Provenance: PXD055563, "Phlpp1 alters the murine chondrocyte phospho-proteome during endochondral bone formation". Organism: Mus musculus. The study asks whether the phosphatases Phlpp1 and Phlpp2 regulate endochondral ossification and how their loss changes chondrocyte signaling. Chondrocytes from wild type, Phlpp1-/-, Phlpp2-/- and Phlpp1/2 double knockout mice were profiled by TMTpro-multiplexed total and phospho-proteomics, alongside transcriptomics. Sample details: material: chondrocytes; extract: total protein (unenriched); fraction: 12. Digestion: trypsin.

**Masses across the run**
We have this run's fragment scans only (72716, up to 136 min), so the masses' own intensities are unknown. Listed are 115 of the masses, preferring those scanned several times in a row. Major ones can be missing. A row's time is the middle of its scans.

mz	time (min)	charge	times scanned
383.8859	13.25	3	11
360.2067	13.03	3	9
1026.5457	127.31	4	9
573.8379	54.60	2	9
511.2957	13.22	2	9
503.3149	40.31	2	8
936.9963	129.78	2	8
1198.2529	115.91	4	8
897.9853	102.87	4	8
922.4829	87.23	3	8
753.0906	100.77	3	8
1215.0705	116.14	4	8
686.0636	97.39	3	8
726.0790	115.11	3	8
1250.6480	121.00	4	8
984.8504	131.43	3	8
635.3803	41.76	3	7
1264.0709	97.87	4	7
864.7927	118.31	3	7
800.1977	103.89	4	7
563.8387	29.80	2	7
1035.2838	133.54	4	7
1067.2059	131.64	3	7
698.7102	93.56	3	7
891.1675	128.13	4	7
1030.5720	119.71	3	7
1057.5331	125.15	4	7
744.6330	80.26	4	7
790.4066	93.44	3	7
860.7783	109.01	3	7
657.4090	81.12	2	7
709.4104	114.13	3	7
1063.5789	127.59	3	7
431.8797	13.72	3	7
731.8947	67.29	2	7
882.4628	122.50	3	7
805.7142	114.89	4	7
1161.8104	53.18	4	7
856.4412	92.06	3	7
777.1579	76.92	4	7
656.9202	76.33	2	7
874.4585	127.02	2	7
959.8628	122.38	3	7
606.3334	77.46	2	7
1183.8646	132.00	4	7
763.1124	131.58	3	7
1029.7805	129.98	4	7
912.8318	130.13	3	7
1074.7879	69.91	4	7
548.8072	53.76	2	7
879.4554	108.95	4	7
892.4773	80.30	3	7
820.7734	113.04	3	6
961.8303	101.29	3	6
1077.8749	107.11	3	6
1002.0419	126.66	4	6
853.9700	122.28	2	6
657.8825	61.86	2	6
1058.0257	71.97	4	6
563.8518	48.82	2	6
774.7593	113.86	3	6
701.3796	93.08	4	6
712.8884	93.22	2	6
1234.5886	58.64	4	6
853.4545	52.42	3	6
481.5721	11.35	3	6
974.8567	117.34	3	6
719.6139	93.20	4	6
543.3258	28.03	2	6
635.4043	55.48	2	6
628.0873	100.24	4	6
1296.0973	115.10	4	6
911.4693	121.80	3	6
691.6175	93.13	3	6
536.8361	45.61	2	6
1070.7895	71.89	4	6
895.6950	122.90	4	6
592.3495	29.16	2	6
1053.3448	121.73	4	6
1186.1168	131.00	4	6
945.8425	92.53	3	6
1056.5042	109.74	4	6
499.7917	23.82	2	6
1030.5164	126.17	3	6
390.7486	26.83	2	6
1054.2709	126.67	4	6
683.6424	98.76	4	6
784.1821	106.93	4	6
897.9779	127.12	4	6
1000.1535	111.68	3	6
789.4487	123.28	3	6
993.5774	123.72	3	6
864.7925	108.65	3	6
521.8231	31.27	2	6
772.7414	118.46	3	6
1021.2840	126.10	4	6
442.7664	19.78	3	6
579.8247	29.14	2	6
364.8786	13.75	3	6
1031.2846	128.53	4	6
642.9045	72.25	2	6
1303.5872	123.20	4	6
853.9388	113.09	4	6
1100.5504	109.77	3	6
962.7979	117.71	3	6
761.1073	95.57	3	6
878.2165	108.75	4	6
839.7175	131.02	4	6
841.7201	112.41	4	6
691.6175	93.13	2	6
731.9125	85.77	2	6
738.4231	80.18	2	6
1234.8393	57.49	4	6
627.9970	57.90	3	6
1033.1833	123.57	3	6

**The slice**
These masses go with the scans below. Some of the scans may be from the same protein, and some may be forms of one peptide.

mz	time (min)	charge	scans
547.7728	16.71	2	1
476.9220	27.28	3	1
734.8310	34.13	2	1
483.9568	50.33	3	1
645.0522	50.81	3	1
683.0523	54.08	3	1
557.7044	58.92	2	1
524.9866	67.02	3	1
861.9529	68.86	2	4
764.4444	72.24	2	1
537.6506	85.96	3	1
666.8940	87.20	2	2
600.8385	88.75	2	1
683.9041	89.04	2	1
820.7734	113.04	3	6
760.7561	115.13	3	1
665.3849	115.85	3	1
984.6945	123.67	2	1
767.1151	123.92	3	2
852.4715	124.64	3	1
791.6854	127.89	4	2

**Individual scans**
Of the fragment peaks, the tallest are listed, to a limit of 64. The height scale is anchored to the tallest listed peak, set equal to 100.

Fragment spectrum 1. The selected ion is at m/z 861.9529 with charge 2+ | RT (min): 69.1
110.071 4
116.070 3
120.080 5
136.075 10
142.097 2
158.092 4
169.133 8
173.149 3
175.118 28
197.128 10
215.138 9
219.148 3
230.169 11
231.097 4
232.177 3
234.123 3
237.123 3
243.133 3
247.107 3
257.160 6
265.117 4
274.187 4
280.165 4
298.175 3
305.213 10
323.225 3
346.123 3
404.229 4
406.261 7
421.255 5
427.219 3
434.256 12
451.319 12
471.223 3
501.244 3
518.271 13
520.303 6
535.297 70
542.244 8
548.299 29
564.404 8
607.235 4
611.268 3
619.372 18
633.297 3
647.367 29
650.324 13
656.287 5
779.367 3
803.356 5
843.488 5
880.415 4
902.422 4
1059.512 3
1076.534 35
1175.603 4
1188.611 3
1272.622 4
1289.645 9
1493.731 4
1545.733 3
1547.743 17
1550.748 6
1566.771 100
Matches:
1. [TMTpro]-ENVPVTEDNFVR: 99%
Protein: Quinone oxidoreductase-like protein 1 (Cryzl1, Q921W4)
Peaks accounted for: 175.118 [y1 +R]; 274.187 [y2 +V]; 421.255 [y3 +F]; 535.297 [y4 +N]; 650.324 [y5 +D]; 779.367 [y6 +E]; 880.415 [y7 +T]; 1076.534 [y9 +PV]; 1175.603 [y10 +V]; 1289.645 [y11 +N]; 434.256 [b1 +[TMTpro]-E]; 548.299 [b2 +N]; 647.367 [b3 +V]; 843.488 [b5 +PV]; 1188.611 [b8 +TED]; 158.092 [y1-NH3]; 257.160 [y2-NH3]; 404.229 [y3-NH3]; 518.271 [y4-NH3]; 633.297 [y5-NH3]; 1059.512 [y9-NH3]; 1272.622 [y11-NH3]; 406.261 [a1]; 520.303 [a2]; 619.372 [a3]; 169.133 [int VP-CO]; 197.128 [int VP]; 231.097 [int TE]; 280.165 [int PVT-H2O]; 298.175 [int PVT]; 346.123 [int TED]; 427.219 [int PVTE]; 542.244 [int PVTED]; 656.287 [int PVTEDN]; 120.080 [imm. F]; 305.213 [cleaved tag]

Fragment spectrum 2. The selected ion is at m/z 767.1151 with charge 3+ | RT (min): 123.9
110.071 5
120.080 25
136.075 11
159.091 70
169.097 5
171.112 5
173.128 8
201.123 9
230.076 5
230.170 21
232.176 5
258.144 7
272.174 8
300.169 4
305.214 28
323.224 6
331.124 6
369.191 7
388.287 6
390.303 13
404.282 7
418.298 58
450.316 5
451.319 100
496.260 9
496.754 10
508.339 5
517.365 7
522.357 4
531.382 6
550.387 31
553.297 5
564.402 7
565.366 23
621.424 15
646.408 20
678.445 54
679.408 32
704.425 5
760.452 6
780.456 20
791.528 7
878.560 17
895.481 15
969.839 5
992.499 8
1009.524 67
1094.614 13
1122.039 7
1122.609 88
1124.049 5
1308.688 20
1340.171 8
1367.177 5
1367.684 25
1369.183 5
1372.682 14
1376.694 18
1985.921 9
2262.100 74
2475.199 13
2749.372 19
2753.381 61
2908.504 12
Matches:
1. [TMTpro]-IFNTN[Deamidated]NLWISLGAVK[TMTpro]: 95%
Protein: UTP--glucose-1-phosphate uridylyltransferase (Ugp2, Q91ZJ5)
Peaks accounted for: 451.319 [y1 +K[TMTpro]]; 550.387 [y2 +V]; 621.424 [y3 +A]; 678.445 [y4 +G]; 791.528 [y5 +L]; 878.560 [y6 +S]; 418.298 [b1 +[TMTpro]-I]; 565.366 [b2 +F]; 679.408 [b3 +N]; 780.456 [b4 +T]; 895.481 [b5 +N[Deamidated]]; 1009.524 [b6 +N]; 1122.609 [b7 +L]; 1308.688 [b8 +W]; 992.499 [b6-NH3]; 390.303 [a1]; 1094.614 [a7]; 171.112 [int LG]; 173.128 [int IS-CO]; 201.123 [int IS]; 230.076 [int N[Deamidated]N]; 258.144 [int SLG]; 272.174 [int LW-CO]; 300.169 [int LW]; 331.124 [int NTN[Deamidated]]; 120.080 [imm. F]; 159.091 [imm. W]; 305.214 [cleaved tag]

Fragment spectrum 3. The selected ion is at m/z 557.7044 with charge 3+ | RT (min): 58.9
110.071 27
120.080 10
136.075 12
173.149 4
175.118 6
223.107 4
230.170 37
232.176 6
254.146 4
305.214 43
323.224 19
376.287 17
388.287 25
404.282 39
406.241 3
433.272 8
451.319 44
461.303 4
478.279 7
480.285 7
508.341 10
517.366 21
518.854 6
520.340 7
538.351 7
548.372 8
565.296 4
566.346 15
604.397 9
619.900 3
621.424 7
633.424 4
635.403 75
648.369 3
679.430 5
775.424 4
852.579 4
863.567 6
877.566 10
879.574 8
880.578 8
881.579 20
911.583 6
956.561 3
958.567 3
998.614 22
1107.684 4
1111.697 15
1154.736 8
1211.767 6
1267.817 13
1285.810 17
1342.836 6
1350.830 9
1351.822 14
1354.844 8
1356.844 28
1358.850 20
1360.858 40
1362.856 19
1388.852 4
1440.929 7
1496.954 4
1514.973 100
Matches:
1. [TMTpro]-VISK[TMTpro]PSK[TMTpro]: 99%
Protein: Recombining binding protein suppressor of hairless (Rbpj, P31266)
Peaks accounted for: 451.319 [y1 +K[TMTpro]]; 538.351 [y2 +S]; 635.403 [y3 +P]; 1154.736 [y5 +SK[TMTpro]]; 1267.817 [y6 +I]; 404.282 [b1 +[TMTpro]-V]; 517.366 [b2 +I]; 604.397 [b3 +S]; 518.854 [b4(2+) +K[TMTpro]]; 520.340 [y2-H2O]; 376.287 [a1]; 633.424 [int ISK[TMTpro]]; 305.214 [cleaved tag]

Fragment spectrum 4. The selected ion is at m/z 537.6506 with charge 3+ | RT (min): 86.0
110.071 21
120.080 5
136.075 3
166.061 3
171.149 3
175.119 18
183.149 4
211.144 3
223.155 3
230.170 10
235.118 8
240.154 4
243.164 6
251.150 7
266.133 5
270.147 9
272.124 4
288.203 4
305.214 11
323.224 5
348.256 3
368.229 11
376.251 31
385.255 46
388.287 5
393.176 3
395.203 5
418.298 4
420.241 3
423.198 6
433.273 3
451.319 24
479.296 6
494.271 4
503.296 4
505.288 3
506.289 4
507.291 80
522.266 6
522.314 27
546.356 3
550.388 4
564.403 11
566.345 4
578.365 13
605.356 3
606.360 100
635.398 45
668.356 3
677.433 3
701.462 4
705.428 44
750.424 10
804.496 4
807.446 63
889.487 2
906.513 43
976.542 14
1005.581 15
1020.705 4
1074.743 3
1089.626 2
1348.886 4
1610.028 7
Matches:
1. [TMTpro]-AMVVVGDLHPLR: 99%
Protein: Ribosome biogenesis protein SLX9 homolog (Slx9, P58468)
Peaks accounted for: 175.119 [y1 +R]; 288.203 [y2 +L]; 385.255 [y3 +P]; 522.314 [y4 +H]; 635.398 [y5 +L]; 750.424 [y6 +D]; 807.446 [y7 +G]; 906.513 [y8 +V]; 1005.581 [y9 +V]; 503.296 [y9(2+)]; 376.251 [b1 +[TMTpro]-A]; 507.291 [b2 +M]; 606.360 [b3 +V]; 705.428 [b4 +V]; 804.496 [b5 +V]; 976.542 [b7 +GD]; 1089.626 [b8 +L]; 368.229 [y3-NH3]; 505.288 [y4-NH3]; 889.487 [y8-NH3]; 348.256 [a1]; 479.296 [a2]; 578.365 [a3]; 677.433 [a4]; 183.149 [int PL-CO]; 211.144 [int PL]; 223.155 [int LH-CO]; 235.118 [int HP]; 251.150 [int LH]; 272.124 [int VGD]; 423.198 [int GDLH]; 110.071 [imm. H]; 305.214 [cleaved tag]

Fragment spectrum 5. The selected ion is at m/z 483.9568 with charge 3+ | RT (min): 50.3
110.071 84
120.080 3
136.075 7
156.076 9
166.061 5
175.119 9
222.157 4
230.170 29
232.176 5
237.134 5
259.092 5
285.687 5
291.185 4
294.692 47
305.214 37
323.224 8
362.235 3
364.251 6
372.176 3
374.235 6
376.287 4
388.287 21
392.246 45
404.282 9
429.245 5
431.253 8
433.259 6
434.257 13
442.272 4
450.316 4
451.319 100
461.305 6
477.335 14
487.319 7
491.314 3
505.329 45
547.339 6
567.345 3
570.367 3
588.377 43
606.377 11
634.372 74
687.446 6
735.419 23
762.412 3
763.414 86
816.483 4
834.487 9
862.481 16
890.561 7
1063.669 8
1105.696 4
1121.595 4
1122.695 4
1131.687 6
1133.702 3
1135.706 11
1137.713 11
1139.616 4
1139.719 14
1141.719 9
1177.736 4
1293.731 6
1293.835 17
Matches:
1. [TMTpro]-SIEEVHK[TMTpro]: 99%
Protein: Thymidylate kinase (Dtymk, P97930)
Peaks accounted for: 451.319 [y1 +K[TMTpro]]; 588.377 [y2 +H]; 294.692 [y2(2+)]; 687.446 [y3 +V]; 816.483 [y4 +E]; 392.246 [b1 +[TMTpro]-S]; 505.329 [b2 +I]; 634.372 [b3 +E]; 763.414 [b4 +E]; 862.481 [b5 +V]; 570.367 [y2-H2O]; 487.319 [b2-H2O]; 364.251 [a1]; 477.335 [a2]; 606.377 [a3]; 735.419 [a4]; 834.487 [a5]; 237.134 [int VH]; 259.092 [int EE]; 372.176 [int IEE]; 110.071 [imm. H]; 305.214 [cleaved tag]

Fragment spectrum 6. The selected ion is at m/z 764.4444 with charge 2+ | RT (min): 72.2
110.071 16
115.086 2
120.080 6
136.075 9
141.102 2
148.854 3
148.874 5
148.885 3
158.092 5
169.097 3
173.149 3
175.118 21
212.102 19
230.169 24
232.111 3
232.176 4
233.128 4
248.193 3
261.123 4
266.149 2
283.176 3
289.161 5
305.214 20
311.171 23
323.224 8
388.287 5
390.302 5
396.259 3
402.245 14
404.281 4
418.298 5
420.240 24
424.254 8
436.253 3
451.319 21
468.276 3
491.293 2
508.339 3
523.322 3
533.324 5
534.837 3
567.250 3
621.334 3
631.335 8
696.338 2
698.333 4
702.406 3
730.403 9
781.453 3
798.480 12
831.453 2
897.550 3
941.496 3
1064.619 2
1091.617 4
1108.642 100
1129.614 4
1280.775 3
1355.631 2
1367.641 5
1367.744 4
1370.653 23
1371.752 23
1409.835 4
Matches:
1. [TMTpro]-DPNVPNVIVTR: 99%
Protein: Rho GDP-dissociation inhibitor 1 (Arhgdia, Q99PT1)
Peaks accounted for: 175.118 [y1 +R]; 798.480 [y7]; 897.550 [y8 +V]; 1108.642 [y10 +PN]; 420.240 [b1 +[TMTpro]-D]; 631.335 [b3 +PN]; 730.403 [b4 +V]; 941.496 [b6 +PN]; 158.092 [y1-NH3]; 781.453 [y7-NH3]; 1091.617 [y10-NH3]; 702.406 [a4]; 311.171 [int PNV]; 424.254 [int PNVI]; 523.322 [int PNVIV]; 621.334 [int PNVPNV]; 305.214 [cleaved tag]

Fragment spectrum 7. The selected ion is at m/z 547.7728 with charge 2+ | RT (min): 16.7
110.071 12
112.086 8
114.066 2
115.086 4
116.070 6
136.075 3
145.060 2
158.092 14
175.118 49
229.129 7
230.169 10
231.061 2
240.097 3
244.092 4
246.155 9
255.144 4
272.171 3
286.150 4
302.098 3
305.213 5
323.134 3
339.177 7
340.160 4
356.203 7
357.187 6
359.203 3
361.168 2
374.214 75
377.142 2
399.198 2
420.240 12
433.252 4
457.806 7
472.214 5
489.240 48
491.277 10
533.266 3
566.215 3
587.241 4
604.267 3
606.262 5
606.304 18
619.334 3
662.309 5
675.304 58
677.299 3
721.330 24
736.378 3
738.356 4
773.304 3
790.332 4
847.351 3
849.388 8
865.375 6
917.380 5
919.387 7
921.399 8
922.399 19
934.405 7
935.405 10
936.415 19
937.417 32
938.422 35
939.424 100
Matches:
1. [TMTpro]-DADDQAR: 99%
Protein: Protein phosphatase EYA3 (Eya3, P97480)
Peaks accounted for: 175.118 [y1 +R]; 246.155 [y2 +A]; 374.214 [y3 +Q]; 489.240 [y4 +D]; 604.267 [y5 +D]; 675.304 [y6 +A]; 420.240 [b1 +[TMTpro]-D]; 491.277 [b2 +A]; 606.304 [b3 +D]; 721.330 [b4 +D]; 849.388 [b5 +Q]; 158.092 [y1-NH3]; 229.129 [y2-NH3]; 356.203 [y3-H2O]; 357.187 [y3-NH3]; 472.214 [y4-NH3]; 587.241 [y5-NH3]; 231.061 [int DD]; 244.092 [int DQ]; 302.098 [int ADD]; 112.086 [imm. R-NH3]; 305.213 [cleaved tag]

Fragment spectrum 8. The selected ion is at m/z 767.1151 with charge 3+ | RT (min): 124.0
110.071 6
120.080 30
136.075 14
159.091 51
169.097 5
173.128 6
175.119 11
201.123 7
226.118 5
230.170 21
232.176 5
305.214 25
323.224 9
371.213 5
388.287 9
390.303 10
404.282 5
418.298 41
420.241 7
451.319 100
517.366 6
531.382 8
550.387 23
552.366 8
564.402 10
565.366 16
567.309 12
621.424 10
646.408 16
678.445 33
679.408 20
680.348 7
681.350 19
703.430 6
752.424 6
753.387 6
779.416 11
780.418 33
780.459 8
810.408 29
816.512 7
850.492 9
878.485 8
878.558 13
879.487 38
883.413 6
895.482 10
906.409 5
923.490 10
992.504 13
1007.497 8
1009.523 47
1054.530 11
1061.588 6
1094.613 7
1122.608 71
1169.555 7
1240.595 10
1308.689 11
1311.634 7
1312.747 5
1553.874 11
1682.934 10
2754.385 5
Same precursor as scan 2 and at about the same time. The peaks in common include scan 2's b6, b7, b8, y1, y2, y3, y4 and y6.
Matches:
1. [TMTpro]-IFNTN[Deamidated]NLWISLGAVK[TMTpro]: 90%
2. [TMTpro]-IFNTNN[Deamidated]LWISLGAVK[TMTpro]: 5%
Protein: UTP--glucose-1-phosphate uridylyltransferase (Ugp2, Q91ZJ5)
Fragments explained for the leading candidate: 451.319 [y1 +K[TMTpro]]; 550.387 [y2 +V]; 621.424 [y3 +A]; 678.445 [y4 +G]; 878.558 [y6 +SL]; 418.298 [b1 +[TMTpro]-I]; 565.366 [b2 +F]; 679.408 [b3 +N]; 780.459 [b4 +T]; 895.482 [b5 +N[Deamidated]]; 1009.523 [b6 +N]; 1122.608 [b7 +L]; 1308.689 [b8 +W]; 992.504 [b6-NH3]; 390.303 [a1]; 1094.613 [a7]; 173.128 [int IS-CO]; 201.123 [int IS]; 120.080 [imm. F]; 159.091 [imm. W]; 305.214 [cleaved tag]

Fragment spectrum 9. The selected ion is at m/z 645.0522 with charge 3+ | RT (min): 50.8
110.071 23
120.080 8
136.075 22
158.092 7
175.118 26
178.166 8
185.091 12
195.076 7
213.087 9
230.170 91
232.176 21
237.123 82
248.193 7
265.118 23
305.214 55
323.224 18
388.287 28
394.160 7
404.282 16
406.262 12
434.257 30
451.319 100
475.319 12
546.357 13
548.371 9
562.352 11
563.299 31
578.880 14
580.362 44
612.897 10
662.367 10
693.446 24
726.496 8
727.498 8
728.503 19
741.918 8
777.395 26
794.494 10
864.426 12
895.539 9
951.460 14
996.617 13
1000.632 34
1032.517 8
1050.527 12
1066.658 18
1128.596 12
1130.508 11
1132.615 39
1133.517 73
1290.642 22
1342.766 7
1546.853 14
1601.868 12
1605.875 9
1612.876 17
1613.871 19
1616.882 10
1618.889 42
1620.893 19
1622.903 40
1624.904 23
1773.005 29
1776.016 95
Matches:
1. [TMTpro]-EEVDSSVK[TMTpro]K[TMTpro]: 99%
Protein: SPATS2-like protein (Spats2l, Q91WJ7)
Peaks accounted for: 451.319 [y1 +K[TMTpro]]; 578.880 [y5(2+)]; 434.257 [b1 +[TMTpro]-E]; 563.299 [b2 +E]; 662.367 [b3 +V]; 777.395 [b4 +D]; 864.426 [b5 +S]; 951.460 [b6 +S]; 1050.527 [b7 +V]; 741.918 [b8(2+) +K[TMTpro]]; 1032.517 [b7-H2O]; 406.262 [a1]; 305.214 [cleaved tag]

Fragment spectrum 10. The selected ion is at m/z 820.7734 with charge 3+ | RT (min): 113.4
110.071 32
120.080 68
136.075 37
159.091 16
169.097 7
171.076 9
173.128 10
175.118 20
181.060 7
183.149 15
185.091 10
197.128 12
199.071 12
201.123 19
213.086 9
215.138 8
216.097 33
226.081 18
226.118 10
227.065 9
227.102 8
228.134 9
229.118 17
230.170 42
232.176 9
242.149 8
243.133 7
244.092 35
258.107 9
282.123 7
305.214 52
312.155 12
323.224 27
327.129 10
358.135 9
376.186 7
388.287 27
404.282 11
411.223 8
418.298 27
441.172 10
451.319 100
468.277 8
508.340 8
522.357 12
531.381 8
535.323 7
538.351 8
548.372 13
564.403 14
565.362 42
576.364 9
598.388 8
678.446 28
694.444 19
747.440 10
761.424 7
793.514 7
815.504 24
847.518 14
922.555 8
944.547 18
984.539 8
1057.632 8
Matches: no confident match

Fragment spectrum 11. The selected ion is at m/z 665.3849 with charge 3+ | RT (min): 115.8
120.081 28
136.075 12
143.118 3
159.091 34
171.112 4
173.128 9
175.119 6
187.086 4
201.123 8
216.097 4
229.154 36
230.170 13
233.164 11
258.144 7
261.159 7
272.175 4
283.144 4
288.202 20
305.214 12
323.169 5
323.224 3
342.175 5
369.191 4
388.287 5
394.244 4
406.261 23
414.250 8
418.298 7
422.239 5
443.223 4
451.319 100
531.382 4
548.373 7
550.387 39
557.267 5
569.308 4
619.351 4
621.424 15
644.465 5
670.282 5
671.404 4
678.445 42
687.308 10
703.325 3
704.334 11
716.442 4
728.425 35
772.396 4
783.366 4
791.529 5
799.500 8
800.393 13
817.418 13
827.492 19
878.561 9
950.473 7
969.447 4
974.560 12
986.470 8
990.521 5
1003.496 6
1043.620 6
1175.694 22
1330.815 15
Compared with scan 2, the neutral mass is about 305.19 Da lighter. Shared peaks include scan 2's y1, y2, y3, y4, y5 and y6. Moved by the same mass: scan 2's b6 to 704.334, b7 to 817.418, b8 to 1003.496.
Matches:
1. IFNTNNLWISLGAVK[TMTpro]: 99%
Protein: UTP--glucose-1-phosphate uridylyltransferase (Ugp2, Q91ZJ5)
Peaks accounted for: 451.319 [y1 +K[TMTpro]]; 550.387 [y2 +V]; 621.424 [y3 +A]; 678.445 [y4 +G]; 791.529 [y5 +L]; 878.561 [y6 +S]; 261.159 [b2 +IF]; 704.334 [b6]; 817.418 [b7 +L]; 1003.496 [b8 +W]; 687.308 [b6-NH3]; 800.393 [b7-NH3]; 986.470 [b8-NH3]; 233.164 [a2]; 143.118 [int LG-CO]; 171.112 [int LG]; 173.128 [int IS-CO]; 201.123 [int IS]; 216.097 [int NT]; 258.144 [int SLG]; 342.175 [int NNL]; 443.223 [int TNNL]; 120.081 [imm. F]; 159.091 [imm. W]; 305.214 [cleaved tag]

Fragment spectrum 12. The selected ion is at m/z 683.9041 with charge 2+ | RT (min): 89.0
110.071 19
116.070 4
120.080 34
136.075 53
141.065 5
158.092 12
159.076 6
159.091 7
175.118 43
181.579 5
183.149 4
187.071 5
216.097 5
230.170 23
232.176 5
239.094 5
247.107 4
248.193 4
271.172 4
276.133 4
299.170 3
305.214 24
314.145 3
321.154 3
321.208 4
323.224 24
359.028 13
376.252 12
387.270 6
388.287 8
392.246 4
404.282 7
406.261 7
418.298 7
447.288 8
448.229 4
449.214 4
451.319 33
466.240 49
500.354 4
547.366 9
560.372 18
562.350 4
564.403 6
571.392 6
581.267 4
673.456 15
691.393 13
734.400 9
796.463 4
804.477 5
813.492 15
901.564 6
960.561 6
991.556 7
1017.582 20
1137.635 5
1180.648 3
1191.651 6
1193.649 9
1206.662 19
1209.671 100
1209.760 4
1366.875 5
Matches:
1. [TMTpro]-AALLLDQYR: 99%
Protein: Alpha-mannosidase 2x (Man2a2, Q8BRK9)
Peaks accounted for: 175.118 [y1 +R]; 466.240 [y3 +QY]; 581.267 [y4 +D]; 991.556 [y8]; 376.252 [b1 +[TMTpro]-A]; 447.288 [b2 +A]; 560.372 [b3 +L]; 673.456 [b4 +L]; 901.564 [b6 +LD]; 158.092 [y1-NH3]; 321.154 [y2-NH3]; 448.229 [y3-H2O]; 449.214 [y3-NH3]; 136.075 [imm. Y]; 305.214 [cleaved tag]

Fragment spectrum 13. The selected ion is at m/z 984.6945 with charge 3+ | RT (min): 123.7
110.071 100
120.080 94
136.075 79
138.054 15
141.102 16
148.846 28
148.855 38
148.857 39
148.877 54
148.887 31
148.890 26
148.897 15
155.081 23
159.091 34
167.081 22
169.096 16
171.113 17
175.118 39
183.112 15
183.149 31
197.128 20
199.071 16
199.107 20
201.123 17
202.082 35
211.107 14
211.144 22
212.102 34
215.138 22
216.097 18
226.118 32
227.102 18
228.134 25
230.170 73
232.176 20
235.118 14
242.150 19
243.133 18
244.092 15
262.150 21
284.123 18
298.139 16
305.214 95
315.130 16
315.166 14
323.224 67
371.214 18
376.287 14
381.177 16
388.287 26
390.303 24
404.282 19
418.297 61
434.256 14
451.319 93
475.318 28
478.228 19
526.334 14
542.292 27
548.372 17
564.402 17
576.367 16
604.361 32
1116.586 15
Matches: unassigned

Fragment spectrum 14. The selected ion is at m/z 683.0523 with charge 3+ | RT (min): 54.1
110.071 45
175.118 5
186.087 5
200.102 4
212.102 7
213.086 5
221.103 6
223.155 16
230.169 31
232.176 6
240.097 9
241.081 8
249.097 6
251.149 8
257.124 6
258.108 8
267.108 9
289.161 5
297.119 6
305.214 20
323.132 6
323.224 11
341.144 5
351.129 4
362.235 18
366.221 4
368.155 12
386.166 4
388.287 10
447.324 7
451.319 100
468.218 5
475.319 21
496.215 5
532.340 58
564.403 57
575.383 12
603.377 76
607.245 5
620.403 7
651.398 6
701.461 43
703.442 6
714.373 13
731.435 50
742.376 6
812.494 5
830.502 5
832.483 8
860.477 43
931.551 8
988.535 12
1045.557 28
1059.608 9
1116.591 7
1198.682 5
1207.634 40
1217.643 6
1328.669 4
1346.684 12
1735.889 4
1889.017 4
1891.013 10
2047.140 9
Matches:
1. [TMTpro]-GLGAQEQGATEHIK[TMTpro]: 99%
Protein: PIN2/TERF1-interacting telomerase inhibitor 1 (Pinx1, Q9CZX5)
Peaks accounted for: 451.319 [y1 +K[TMTpro]]; 564.403 [y2 +I]; 701.461 [y3 +H]; 830.502 [y4 +E]; 931.551 [y5 +T]; 1059.608 [y7 +GA]; 362.235 [b1 +[TMTpro]-G]; 475.319 [b2 +L]; 532.340 [b3 +G]; 603.377 [b4 +A]; 731.435 [b5 +Q]; 860.477 [b6 +E]; 988.535 [b7 +Q]; 1045.557 [b8 +G]; 1116.591 [b9 +A]; 1217.643 [b10 +T]; 1346.684 [b11 +E]; 742.376 [b12(2+) +H]; 812.494 [y4-H2O]; 714.373 [y10-NH3(2+)]; 1328.669 [b11-H2O]; 447.324 [a2]; 575.383 [a4]; 703.442 [a5]; 832.483 [a6]; 2047.140 [precursor]; 186.087 [int QG]; 200.102 [int AQ]; 223.155 [int HI-CO]; 240.097 [int QE-H2O]; 249.097 [int EH-H2O]; 251.149 [int HI]; 257.124 [int GAQ]; 258.108 [int QE]; 267.108 [int EH]; 368.155 [int TEH]; 386.166 [int QEQ]; 110.071 [imm. H]; 305.214 [cleaved tag]

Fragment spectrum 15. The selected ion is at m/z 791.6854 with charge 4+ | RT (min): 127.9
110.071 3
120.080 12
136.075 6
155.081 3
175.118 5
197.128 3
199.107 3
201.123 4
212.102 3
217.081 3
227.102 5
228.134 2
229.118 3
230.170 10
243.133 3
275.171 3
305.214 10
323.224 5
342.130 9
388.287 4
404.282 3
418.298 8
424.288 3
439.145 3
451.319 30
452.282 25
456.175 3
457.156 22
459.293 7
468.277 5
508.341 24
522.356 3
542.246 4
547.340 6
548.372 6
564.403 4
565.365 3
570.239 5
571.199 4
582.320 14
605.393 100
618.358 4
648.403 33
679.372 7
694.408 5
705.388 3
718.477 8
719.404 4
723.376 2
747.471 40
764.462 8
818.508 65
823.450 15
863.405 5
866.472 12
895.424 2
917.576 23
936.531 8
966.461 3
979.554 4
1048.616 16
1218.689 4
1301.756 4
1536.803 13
Matches:
1. [TMTpro]-FPVVAVMSTGNELLNPEDDLLPGK[TMTpro]: 90%
Protein: Gephyrin (Gphn, Q8BUV3)
Peaks accounted for: 451.319 [y1 +K[TMTpro]]; 508.341 [y2 +G]; 605.393 [y3 +P]; 718.477 [y4 +L]; 452.282 [b1 +[TMTpro]-F]; 648.403 [b3 +PV]; 747.471 [b4 +V]; 818.508 [b5 +A]; 917.576 [b6 +V]; 1048.616 [b7 +M]; 1536.803 [b12]; 1218.689 [b9-H2O]; 424.288 [a1]; 155.081 [int PG]; 197.128 [int PV]; 199.107 [int PE-CO]; 201.123 [int DL-CO]; 212.102 [int NP]; 227.102 [int PE]; 228.134 [int LN]; 229.118 [int DL]; 243.133 [int EL]; 342.130 [int PED]; 456.175 [int NPED]; 457.156 [int PEDD]; 570.239 [int PEDDL]; 120.080 [imm. F]; 305.214 [cleaved tag]

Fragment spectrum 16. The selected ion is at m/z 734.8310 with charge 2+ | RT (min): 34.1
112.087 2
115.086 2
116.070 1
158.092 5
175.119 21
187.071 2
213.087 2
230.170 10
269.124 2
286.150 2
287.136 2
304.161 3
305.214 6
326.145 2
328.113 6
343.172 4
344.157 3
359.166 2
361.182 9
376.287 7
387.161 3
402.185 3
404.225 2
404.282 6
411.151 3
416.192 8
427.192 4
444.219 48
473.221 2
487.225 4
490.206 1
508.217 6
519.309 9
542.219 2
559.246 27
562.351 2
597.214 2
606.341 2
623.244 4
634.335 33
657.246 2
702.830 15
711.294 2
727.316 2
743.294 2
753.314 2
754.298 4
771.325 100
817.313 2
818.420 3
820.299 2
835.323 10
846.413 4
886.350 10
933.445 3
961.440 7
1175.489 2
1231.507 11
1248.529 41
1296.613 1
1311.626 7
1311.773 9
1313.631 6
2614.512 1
Matches:
1. [TMTpro]-VDDPDDM[Oxidation]GER: 99%
Protein: Microfibril-associated glycoprotein 3 (Mfap3, Q922T2)
Peaks accounted for: 175.119 [y1 +R]; 304.161 [y2 +E]; 361.182 [y3 +G]; 508.217 [y4 +M[Oxidation]]; 623.244 [y5 +D]; 835.323 [y7 +PD]; 404.282 [b1 +[TMTpro]-V]; 519.309 [b2 +D]; 634.335 [b3 +D]; 846.413 [b5 +PD]; 961.440 [b6 +D]; 158.092 [y1-NH3]; 286.150 [y2-H2O]; 287.136 [y2-NH3]; 343.172 [y3-H2O]; 344.157 [y3-NH3]; 444.219 [y4-CH4SO]; 490.206 [y4-H2O]; 559.246 [y5-CH4SO]; 771.325 [y7-CH4SO]; 817.313 [y7-H2O]; 886.350 [y8-CH4SO]; 376.287 [a1]; 606.341 [a3]; 818.420 [a5]; 933.445 [a6]; 702.830 [precursor-CH4SO(2+)]; 328.113 [int DDP]; 112.087 [imm. R-NH3]; 305.214 [cleaved tag]

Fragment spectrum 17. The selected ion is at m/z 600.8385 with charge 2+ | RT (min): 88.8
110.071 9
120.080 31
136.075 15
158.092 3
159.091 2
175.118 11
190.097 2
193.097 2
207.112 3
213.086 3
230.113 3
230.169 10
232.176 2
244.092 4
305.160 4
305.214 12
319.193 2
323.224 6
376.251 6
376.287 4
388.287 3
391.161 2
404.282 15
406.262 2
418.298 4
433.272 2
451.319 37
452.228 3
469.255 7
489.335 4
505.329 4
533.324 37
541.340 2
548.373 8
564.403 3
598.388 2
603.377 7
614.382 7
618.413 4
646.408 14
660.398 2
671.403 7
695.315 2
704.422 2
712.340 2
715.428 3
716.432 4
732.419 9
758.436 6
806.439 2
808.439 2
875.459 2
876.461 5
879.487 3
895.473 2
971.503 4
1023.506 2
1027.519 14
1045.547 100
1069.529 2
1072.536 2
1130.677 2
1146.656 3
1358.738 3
Matches:
1. [TMTpro]-AINEFFR: 99%
Protein: Microfibril-associated glycoprotein 3 (Mfap3, Q922T2) (or a close relative)
Peaks accounted for: 175.118 [y1 +R]; 469.255 [y3 +FF]; 712.340 [y5 +NE]; 376.251 [b1 +[TMTpro]-A]; 489.335 [b2 +I]; 603.377 [b3 +N]; 732.419 [b4 +E]; 879.487 [b5 +F]; 158.092 [y1-NH3]; 305.160 [y2-NH3]; 452.228 [y3-NH3]; 695.315 [y5-NH3]; 704.422 [a4]; 120.080 [imm. F]; 305.214 [cleaved tag]
Looks chimeric with: [TMTpro]-VELC[Carbamidomethyl]SFSGYK[TMTpro] [z=3] - 451.319 [y1]; 533.324 [b2]; 614.382 [y2]; 646.408 [b3]; 671.403 [y3]; 758.436 [y4]; 806.439 [b4]

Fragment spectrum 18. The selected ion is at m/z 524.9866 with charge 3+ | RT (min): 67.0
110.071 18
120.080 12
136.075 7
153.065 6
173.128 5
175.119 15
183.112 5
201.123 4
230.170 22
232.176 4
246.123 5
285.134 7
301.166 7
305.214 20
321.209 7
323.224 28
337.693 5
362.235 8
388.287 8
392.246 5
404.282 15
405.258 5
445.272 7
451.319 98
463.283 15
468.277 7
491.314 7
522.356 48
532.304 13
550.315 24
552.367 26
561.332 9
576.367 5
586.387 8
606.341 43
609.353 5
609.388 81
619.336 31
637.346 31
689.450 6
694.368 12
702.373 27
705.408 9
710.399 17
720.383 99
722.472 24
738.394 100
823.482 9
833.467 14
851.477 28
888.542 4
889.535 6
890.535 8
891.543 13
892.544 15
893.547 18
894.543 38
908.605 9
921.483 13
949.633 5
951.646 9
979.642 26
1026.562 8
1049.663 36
Matches:
1. [TMTpro]-GTSSTILSAK[TMTpro]: 99%
Protein: Large ribosomal subunit protein mL37 (Mrpl37, Q921S7)
Peaks accounted for: 451.319 [y1 +K[TMTpro]]; 522.356 [y2 +A]; 609.388 [y3 +S]; 722.472 [y4 +L]; 362.235 [b1 +[TMTpro]-G]; 463.283 [b2 +T]; 550.315 [b3 +S]; 637.346 [b4 +S]; 738.394 [b5 +T]; 851.477 [b6 +I]; 445.272 [b2-H2O]; 532.304 [b3-H2O]; 619.336 [b4-H2O]; 720.383 [b5-H2O]; 833.467 [b6-H2O]; 609.353 [a4]; 710.399 [a5]; 823.482 [a6]; 173.128 [int LS-CO]; 183.112 [int LS-H2O]; 201.123 [int LS]; 305.214 [cleaved tag]

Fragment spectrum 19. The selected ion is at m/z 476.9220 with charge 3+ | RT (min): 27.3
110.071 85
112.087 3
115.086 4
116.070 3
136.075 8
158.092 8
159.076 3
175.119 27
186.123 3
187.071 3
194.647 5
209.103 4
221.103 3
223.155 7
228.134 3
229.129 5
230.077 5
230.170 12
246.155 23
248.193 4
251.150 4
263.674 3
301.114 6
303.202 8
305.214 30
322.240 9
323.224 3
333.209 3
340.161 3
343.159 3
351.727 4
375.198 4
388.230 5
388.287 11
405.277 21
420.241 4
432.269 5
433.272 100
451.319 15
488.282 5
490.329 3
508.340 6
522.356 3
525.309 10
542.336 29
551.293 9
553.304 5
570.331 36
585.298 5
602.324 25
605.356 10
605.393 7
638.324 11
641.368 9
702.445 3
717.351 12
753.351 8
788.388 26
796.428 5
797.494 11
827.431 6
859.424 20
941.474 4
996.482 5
Matches:
1. [TMTpro]-QHAADNLEAR: 99%
Protein: SPATS2-like protein (Spats2l, Q91WJ7)
Peaks accounted for: 175.119 [y1 +R]; 246.155 [y2 +A]; 375.198 [y3 +E]; 488.282 [y4 +L]; 602.324 [y5 +N]; 717.351 [y6 +D]; 788.388 [y7 +A]; 859.424 [y8 +A]; 996.482 [y9 +H]; 433.272 [b1 +[TMTpro]-Q]; 570.331 [b2 +H]; 641.368 [b3 +A]; 827.431 [b5 +AD]; 941.474 [b6 +N]; 158.092 [y1-NH3]; 229.129 [y2-NH3]; 585.298 [y5-NH3]; 553.304 [b2-NH3]; 405.277 [a1]; 542.336 [a2]; 159.076 [int AD-CO]; 187.071 [int AD]; 209.103 [int HA]; 228.134 [int NL]; 230.077 [int DN]; 301.114 [int ADN]; 343.159 [int DNL]; 110.071 [imm. H]; 112.087 [imm. R-NH3]; 305.214 [cleaved tag]

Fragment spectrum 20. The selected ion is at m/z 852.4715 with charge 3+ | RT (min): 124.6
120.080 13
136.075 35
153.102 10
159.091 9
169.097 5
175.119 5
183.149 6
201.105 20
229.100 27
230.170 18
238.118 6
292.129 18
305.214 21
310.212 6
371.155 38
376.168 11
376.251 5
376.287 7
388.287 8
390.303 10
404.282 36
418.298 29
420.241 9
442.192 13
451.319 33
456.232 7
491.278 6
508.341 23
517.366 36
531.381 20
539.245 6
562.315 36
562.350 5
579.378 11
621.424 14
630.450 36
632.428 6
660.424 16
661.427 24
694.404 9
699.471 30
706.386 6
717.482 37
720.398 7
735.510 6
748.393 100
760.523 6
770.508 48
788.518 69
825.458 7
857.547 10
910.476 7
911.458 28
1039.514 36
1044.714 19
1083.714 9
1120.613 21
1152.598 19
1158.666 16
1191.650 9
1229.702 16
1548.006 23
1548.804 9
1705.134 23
Matches:
1. [TMTpro]-DAAWYQLLVAPLSEDQK[TMTpro]: 99%
Protein: Importin-8 (Ipo8, Q7TMY7)
Peaks accounted for: 451.319 [y1 +K[TMTpro]]; 579.378 [y2 +Q]; 694.404 [y3 +D]; 910.476 [y5 +SE]; 1120.613 [y7 +PL]; 1191.650 [y8 +A]; 420.241 [b1 +[TMTpro]-D]; 491.278 [b2 +A]; 562.315 [b3 +A]; 748.393 [b4 +W]; 911.458 [b5 +Y]; 1039.514 [b6 +Q]; 1152.598 [b7 +L]; 562.350 [y2-NH3]; 720.398 [a4]; 136.075 [imm. Y]; 159.091 [imm. W]; 305.214 [cleaved tag]

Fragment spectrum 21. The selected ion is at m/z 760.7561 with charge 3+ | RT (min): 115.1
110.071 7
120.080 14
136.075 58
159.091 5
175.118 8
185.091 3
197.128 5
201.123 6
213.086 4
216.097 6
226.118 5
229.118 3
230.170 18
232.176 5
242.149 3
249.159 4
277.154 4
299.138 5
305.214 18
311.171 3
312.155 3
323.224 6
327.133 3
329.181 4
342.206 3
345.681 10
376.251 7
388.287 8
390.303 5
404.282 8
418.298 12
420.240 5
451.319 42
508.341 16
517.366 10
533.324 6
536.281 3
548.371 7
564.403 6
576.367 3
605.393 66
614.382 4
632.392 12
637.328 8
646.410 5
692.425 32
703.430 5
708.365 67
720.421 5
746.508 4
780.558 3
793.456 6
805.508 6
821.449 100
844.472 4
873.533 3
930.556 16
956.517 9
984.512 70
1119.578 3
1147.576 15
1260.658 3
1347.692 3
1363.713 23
Matches:
1. [TMTpro]-AC[Carbamidomethyl]TALYYLSQLSPGK[TMTpro]: 99%
Protein: Quinone oxidoreductase-like protein 1 (Cryzl1, Q921W4)
Peaks accounted for: 451.319 [y1 +K[TMTpro]]; 508.341 [y2 +G]; 605.393 [y3 +P]; 692.425 [y4 +S]; 805.508 [y5 +L]; 376.251 [b1 +[TMTpro]-A]; 536.281 [b2 +C[Carbamidomethyl]]; 637.328 [b3 +T]; 708.365 [b4 +A]; 821.449 [b5 +L]; 984.512 [b6 +Y]; 1147.576 [b7 +Y]; 1260.658 [b8 +L]; 1347.692 [b9 +S]; 793.456 [a5]; 956.517 [a6]; 1119.578 [a7]; 185.091 [int SP]; 201.123 [int LS]; 216.097 [int SQ]; 242.149 [int QL]; 249.159 [int LY-CO]; 277.154 [int LY]; 299.138 [int YY-CO]; 311.171 [int LSQ-H2O]; 327.133 [int YY]; 329.181 [int LSQ]; 136.075 [imm. Y]; 305.214 [cleaved tag]

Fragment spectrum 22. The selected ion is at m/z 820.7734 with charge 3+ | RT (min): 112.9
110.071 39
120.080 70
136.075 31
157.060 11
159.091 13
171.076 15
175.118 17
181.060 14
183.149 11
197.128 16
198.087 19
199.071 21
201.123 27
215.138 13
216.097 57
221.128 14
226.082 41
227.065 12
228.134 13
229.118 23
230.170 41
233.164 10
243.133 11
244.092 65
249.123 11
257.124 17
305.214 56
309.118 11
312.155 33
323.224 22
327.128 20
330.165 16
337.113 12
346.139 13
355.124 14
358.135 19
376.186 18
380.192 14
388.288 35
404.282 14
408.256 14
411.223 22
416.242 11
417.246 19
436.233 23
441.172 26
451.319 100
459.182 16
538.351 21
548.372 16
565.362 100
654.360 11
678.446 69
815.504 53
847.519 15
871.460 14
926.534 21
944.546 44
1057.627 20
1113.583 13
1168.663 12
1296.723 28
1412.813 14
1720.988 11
Matches:
1. NENTFLDLTVQQIEHLNK[TMTpro]: 99%
Protein: UTP--glucose-1-phosphate uridylyltransferase (Ugp2, Q91ZJ5)
Peaks accounted for: 451.319 [y1 +K[TMTpro]]; 565.362 [y2 +N]; 678.446 [y3 +L]; 815.504 [y4 +H]; 408.256 [y4(2+)]; 944.546 [y5 +E]; 1057.627 [y6 +I]; 1412.813 [y9 +VQQ]; 244.092 [b2 +NE]; 358.135 [b3 +N]; 459.182 [b4 +T]; 926.534 [y5-H2O]; 1168.663 [y7-NH3]; 1296.723 [y8-NH3]; 226.082 [b2-H2O]; 227.065 [b2-NH3]; 441.172 [b4-H2O]; 216.097 [a2]; 197.128 [int LT-H2O]; 201.123 [int TV]; 215.138 [int LT]; 221.128 [int TF-CO]; 228.134 [int VQ]; 229.118 [int LD]; 243.133 [int IE]; 249.123 [int TF]; 257.124 [int QQ]; 312.155 [int DLT-H2O]; 330.165 [int DLT]; 376.186 [int FLD]; 380.192 [int IEH]; 110.071 [imm. H]; 120.080 [imm. F]; 305.214 [cleaved tag]

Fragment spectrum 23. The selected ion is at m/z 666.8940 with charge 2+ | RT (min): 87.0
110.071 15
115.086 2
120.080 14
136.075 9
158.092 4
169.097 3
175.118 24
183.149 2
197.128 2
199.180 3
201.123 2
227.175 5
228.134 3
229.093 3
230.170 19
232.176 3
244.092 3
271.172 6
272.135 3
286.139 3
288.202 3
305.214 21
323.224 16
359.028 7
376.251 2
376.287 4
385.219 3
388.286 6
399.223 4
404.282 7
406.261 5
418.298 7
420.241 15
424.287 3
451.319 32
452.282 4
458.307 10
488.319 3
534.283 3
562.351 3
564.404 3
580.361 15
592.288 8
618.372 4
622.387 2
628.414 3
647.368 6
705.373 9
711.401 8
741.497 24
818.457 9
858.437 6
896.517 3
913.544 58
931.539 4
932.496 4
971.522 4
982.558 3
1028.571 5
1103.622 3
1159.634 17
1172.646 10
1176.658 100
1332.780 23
Matches:
1. [TMTpro]-DNIVEGIIR: 99%
Protein: Importin-8 (Ipo8, Q7TMY7)
Peaks accounted for: 175.118 [y1 +R]; 288.202 [y2 +I]; 458.307 [y4 +GI]; 913.544 [y8]; 420.241 [b1 +[TMTpro]-D]; 534.283 [b2 +N]; 647.368 [b3 +I]; 932.496 [b6 +VEG]; 158.092 [y1-NH3]; 271.172 [y2-NH3]; 896.517 [y8-NH3]; 1332.780 [precursor]; 286.139 [int VEG]; 399.223 [int IVEG]; 305.214 [cleaved tag]

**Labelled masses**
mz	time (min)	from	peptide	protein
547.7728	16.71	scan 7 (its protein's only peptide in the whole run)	[TMTpro]-DADDQAR	Eya3 (rests on one peptide)
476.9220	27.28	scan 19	[TMTpro]-QHAADNLEAR	Spats2l
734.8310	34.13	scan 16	[TMTpro]-VDDPDDM[Oxidation]GER	Mfap3
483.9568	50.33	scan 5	[TMTpro]-SIEEVHK[TMTpro]	Dtymk
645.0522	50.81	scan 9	[TMTpro]-EEVDSSVK[TMTpro]K[TMTpro]	Spats2l
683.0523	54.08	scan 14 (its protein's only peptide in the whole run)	[TMTpro]-GLGAQEQGATEHIK[TMTpro]	Pinx1 (rests on one peptide)
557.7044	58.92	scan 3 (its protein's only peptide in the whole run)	[TMTpro]-VISK[TMTpro]PSK[TMTpro]	Rbpj (rests on one peptide)
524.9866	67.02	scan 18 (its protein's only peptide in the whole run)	[TMTpro]-GTSSTILSAK[TMTpro]	Mrpl37 (rests on one peptide)
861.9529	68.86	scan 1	[TMTpro]-ENVPVTEDNFVR	Cryzl1
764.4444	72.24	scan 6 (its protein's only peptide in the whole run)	[TMTpro]-DPNVPNVIVTR	Arhgdia (rests on one peptide)
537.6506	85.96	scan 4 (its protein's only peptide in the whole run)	[TMTpro]-AMVVVGDLHPLR	Slx9 (rests on one peptide)
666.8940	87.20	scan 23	[TMTpro]-DNIVEGIIR	Ipo8
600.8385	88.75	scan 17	[TMTpro]-AINEFFR	Mfap3 (or a close relative)
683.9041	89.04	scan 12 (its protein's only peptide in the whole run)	[TMTpro]-AALLLDQYR	Man2a2 (rests on one peptide)
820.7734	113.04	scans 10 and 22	NENTFLDLTVQQIEHLNK[TMTpro]	Ugp2
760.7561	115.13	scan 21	[TMTpro]-AC[Carbamidomethyl]TALYYLSQLSPGK[TMTpro]	Cryzl1
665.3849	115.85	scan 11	IFNTNNLWISLGAVK[TMTpro]	Ugp2
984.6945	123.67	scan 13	unknown	-
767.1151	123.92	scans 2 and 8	[TMTpro]-IFNTN[Deamidated]NLWISLGAVK[TMTpro]	Ugp2
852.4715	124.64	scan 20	[TMTpro]-DAAWYQLLVAPLSEDQK[TMTpro]	Ipo8
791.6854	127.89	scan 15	[TMTpro]-FPVVAVMSTGNELLNPEDDLLPGK[TMTpro]	Gphn

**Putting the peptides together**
- Scans 1 and 21: 2 peptides of Quinone oxidoreductase-like protein 1 (Cryzl1, Q921W4). These scans cover residues 23-34 and 132-146 of its 348 residues.
- Scans 2, 8, 11 and 22: 2 peptides of UTP--glucose-1-phosphate uridylyltransferase (Ugp2, Q91ZJ5). These scans cover residues 134-151 and 326-340 of its 508 residues.
- Scans 9 and 19: 2 peptides of SPATS2-like protein (Spats2l, Q91WJ7). These scans cover residues 244-252 and 512-521 of its 558 residues.
- Scans 16 and 17: 2 peptides of Microfibril-associated glycoprotein 3 (Mfap3, Q922T2). These scans cover residues 176-182 and 254-263 of its 349 residues. 1 of the peptides could also come from a close relative.
- Scans 20 and 23: 2 peptides of Importin-8 (Ipo8, Q7TMY7). These scans cover residues 94-102 and 971-987 of its 1010 residues.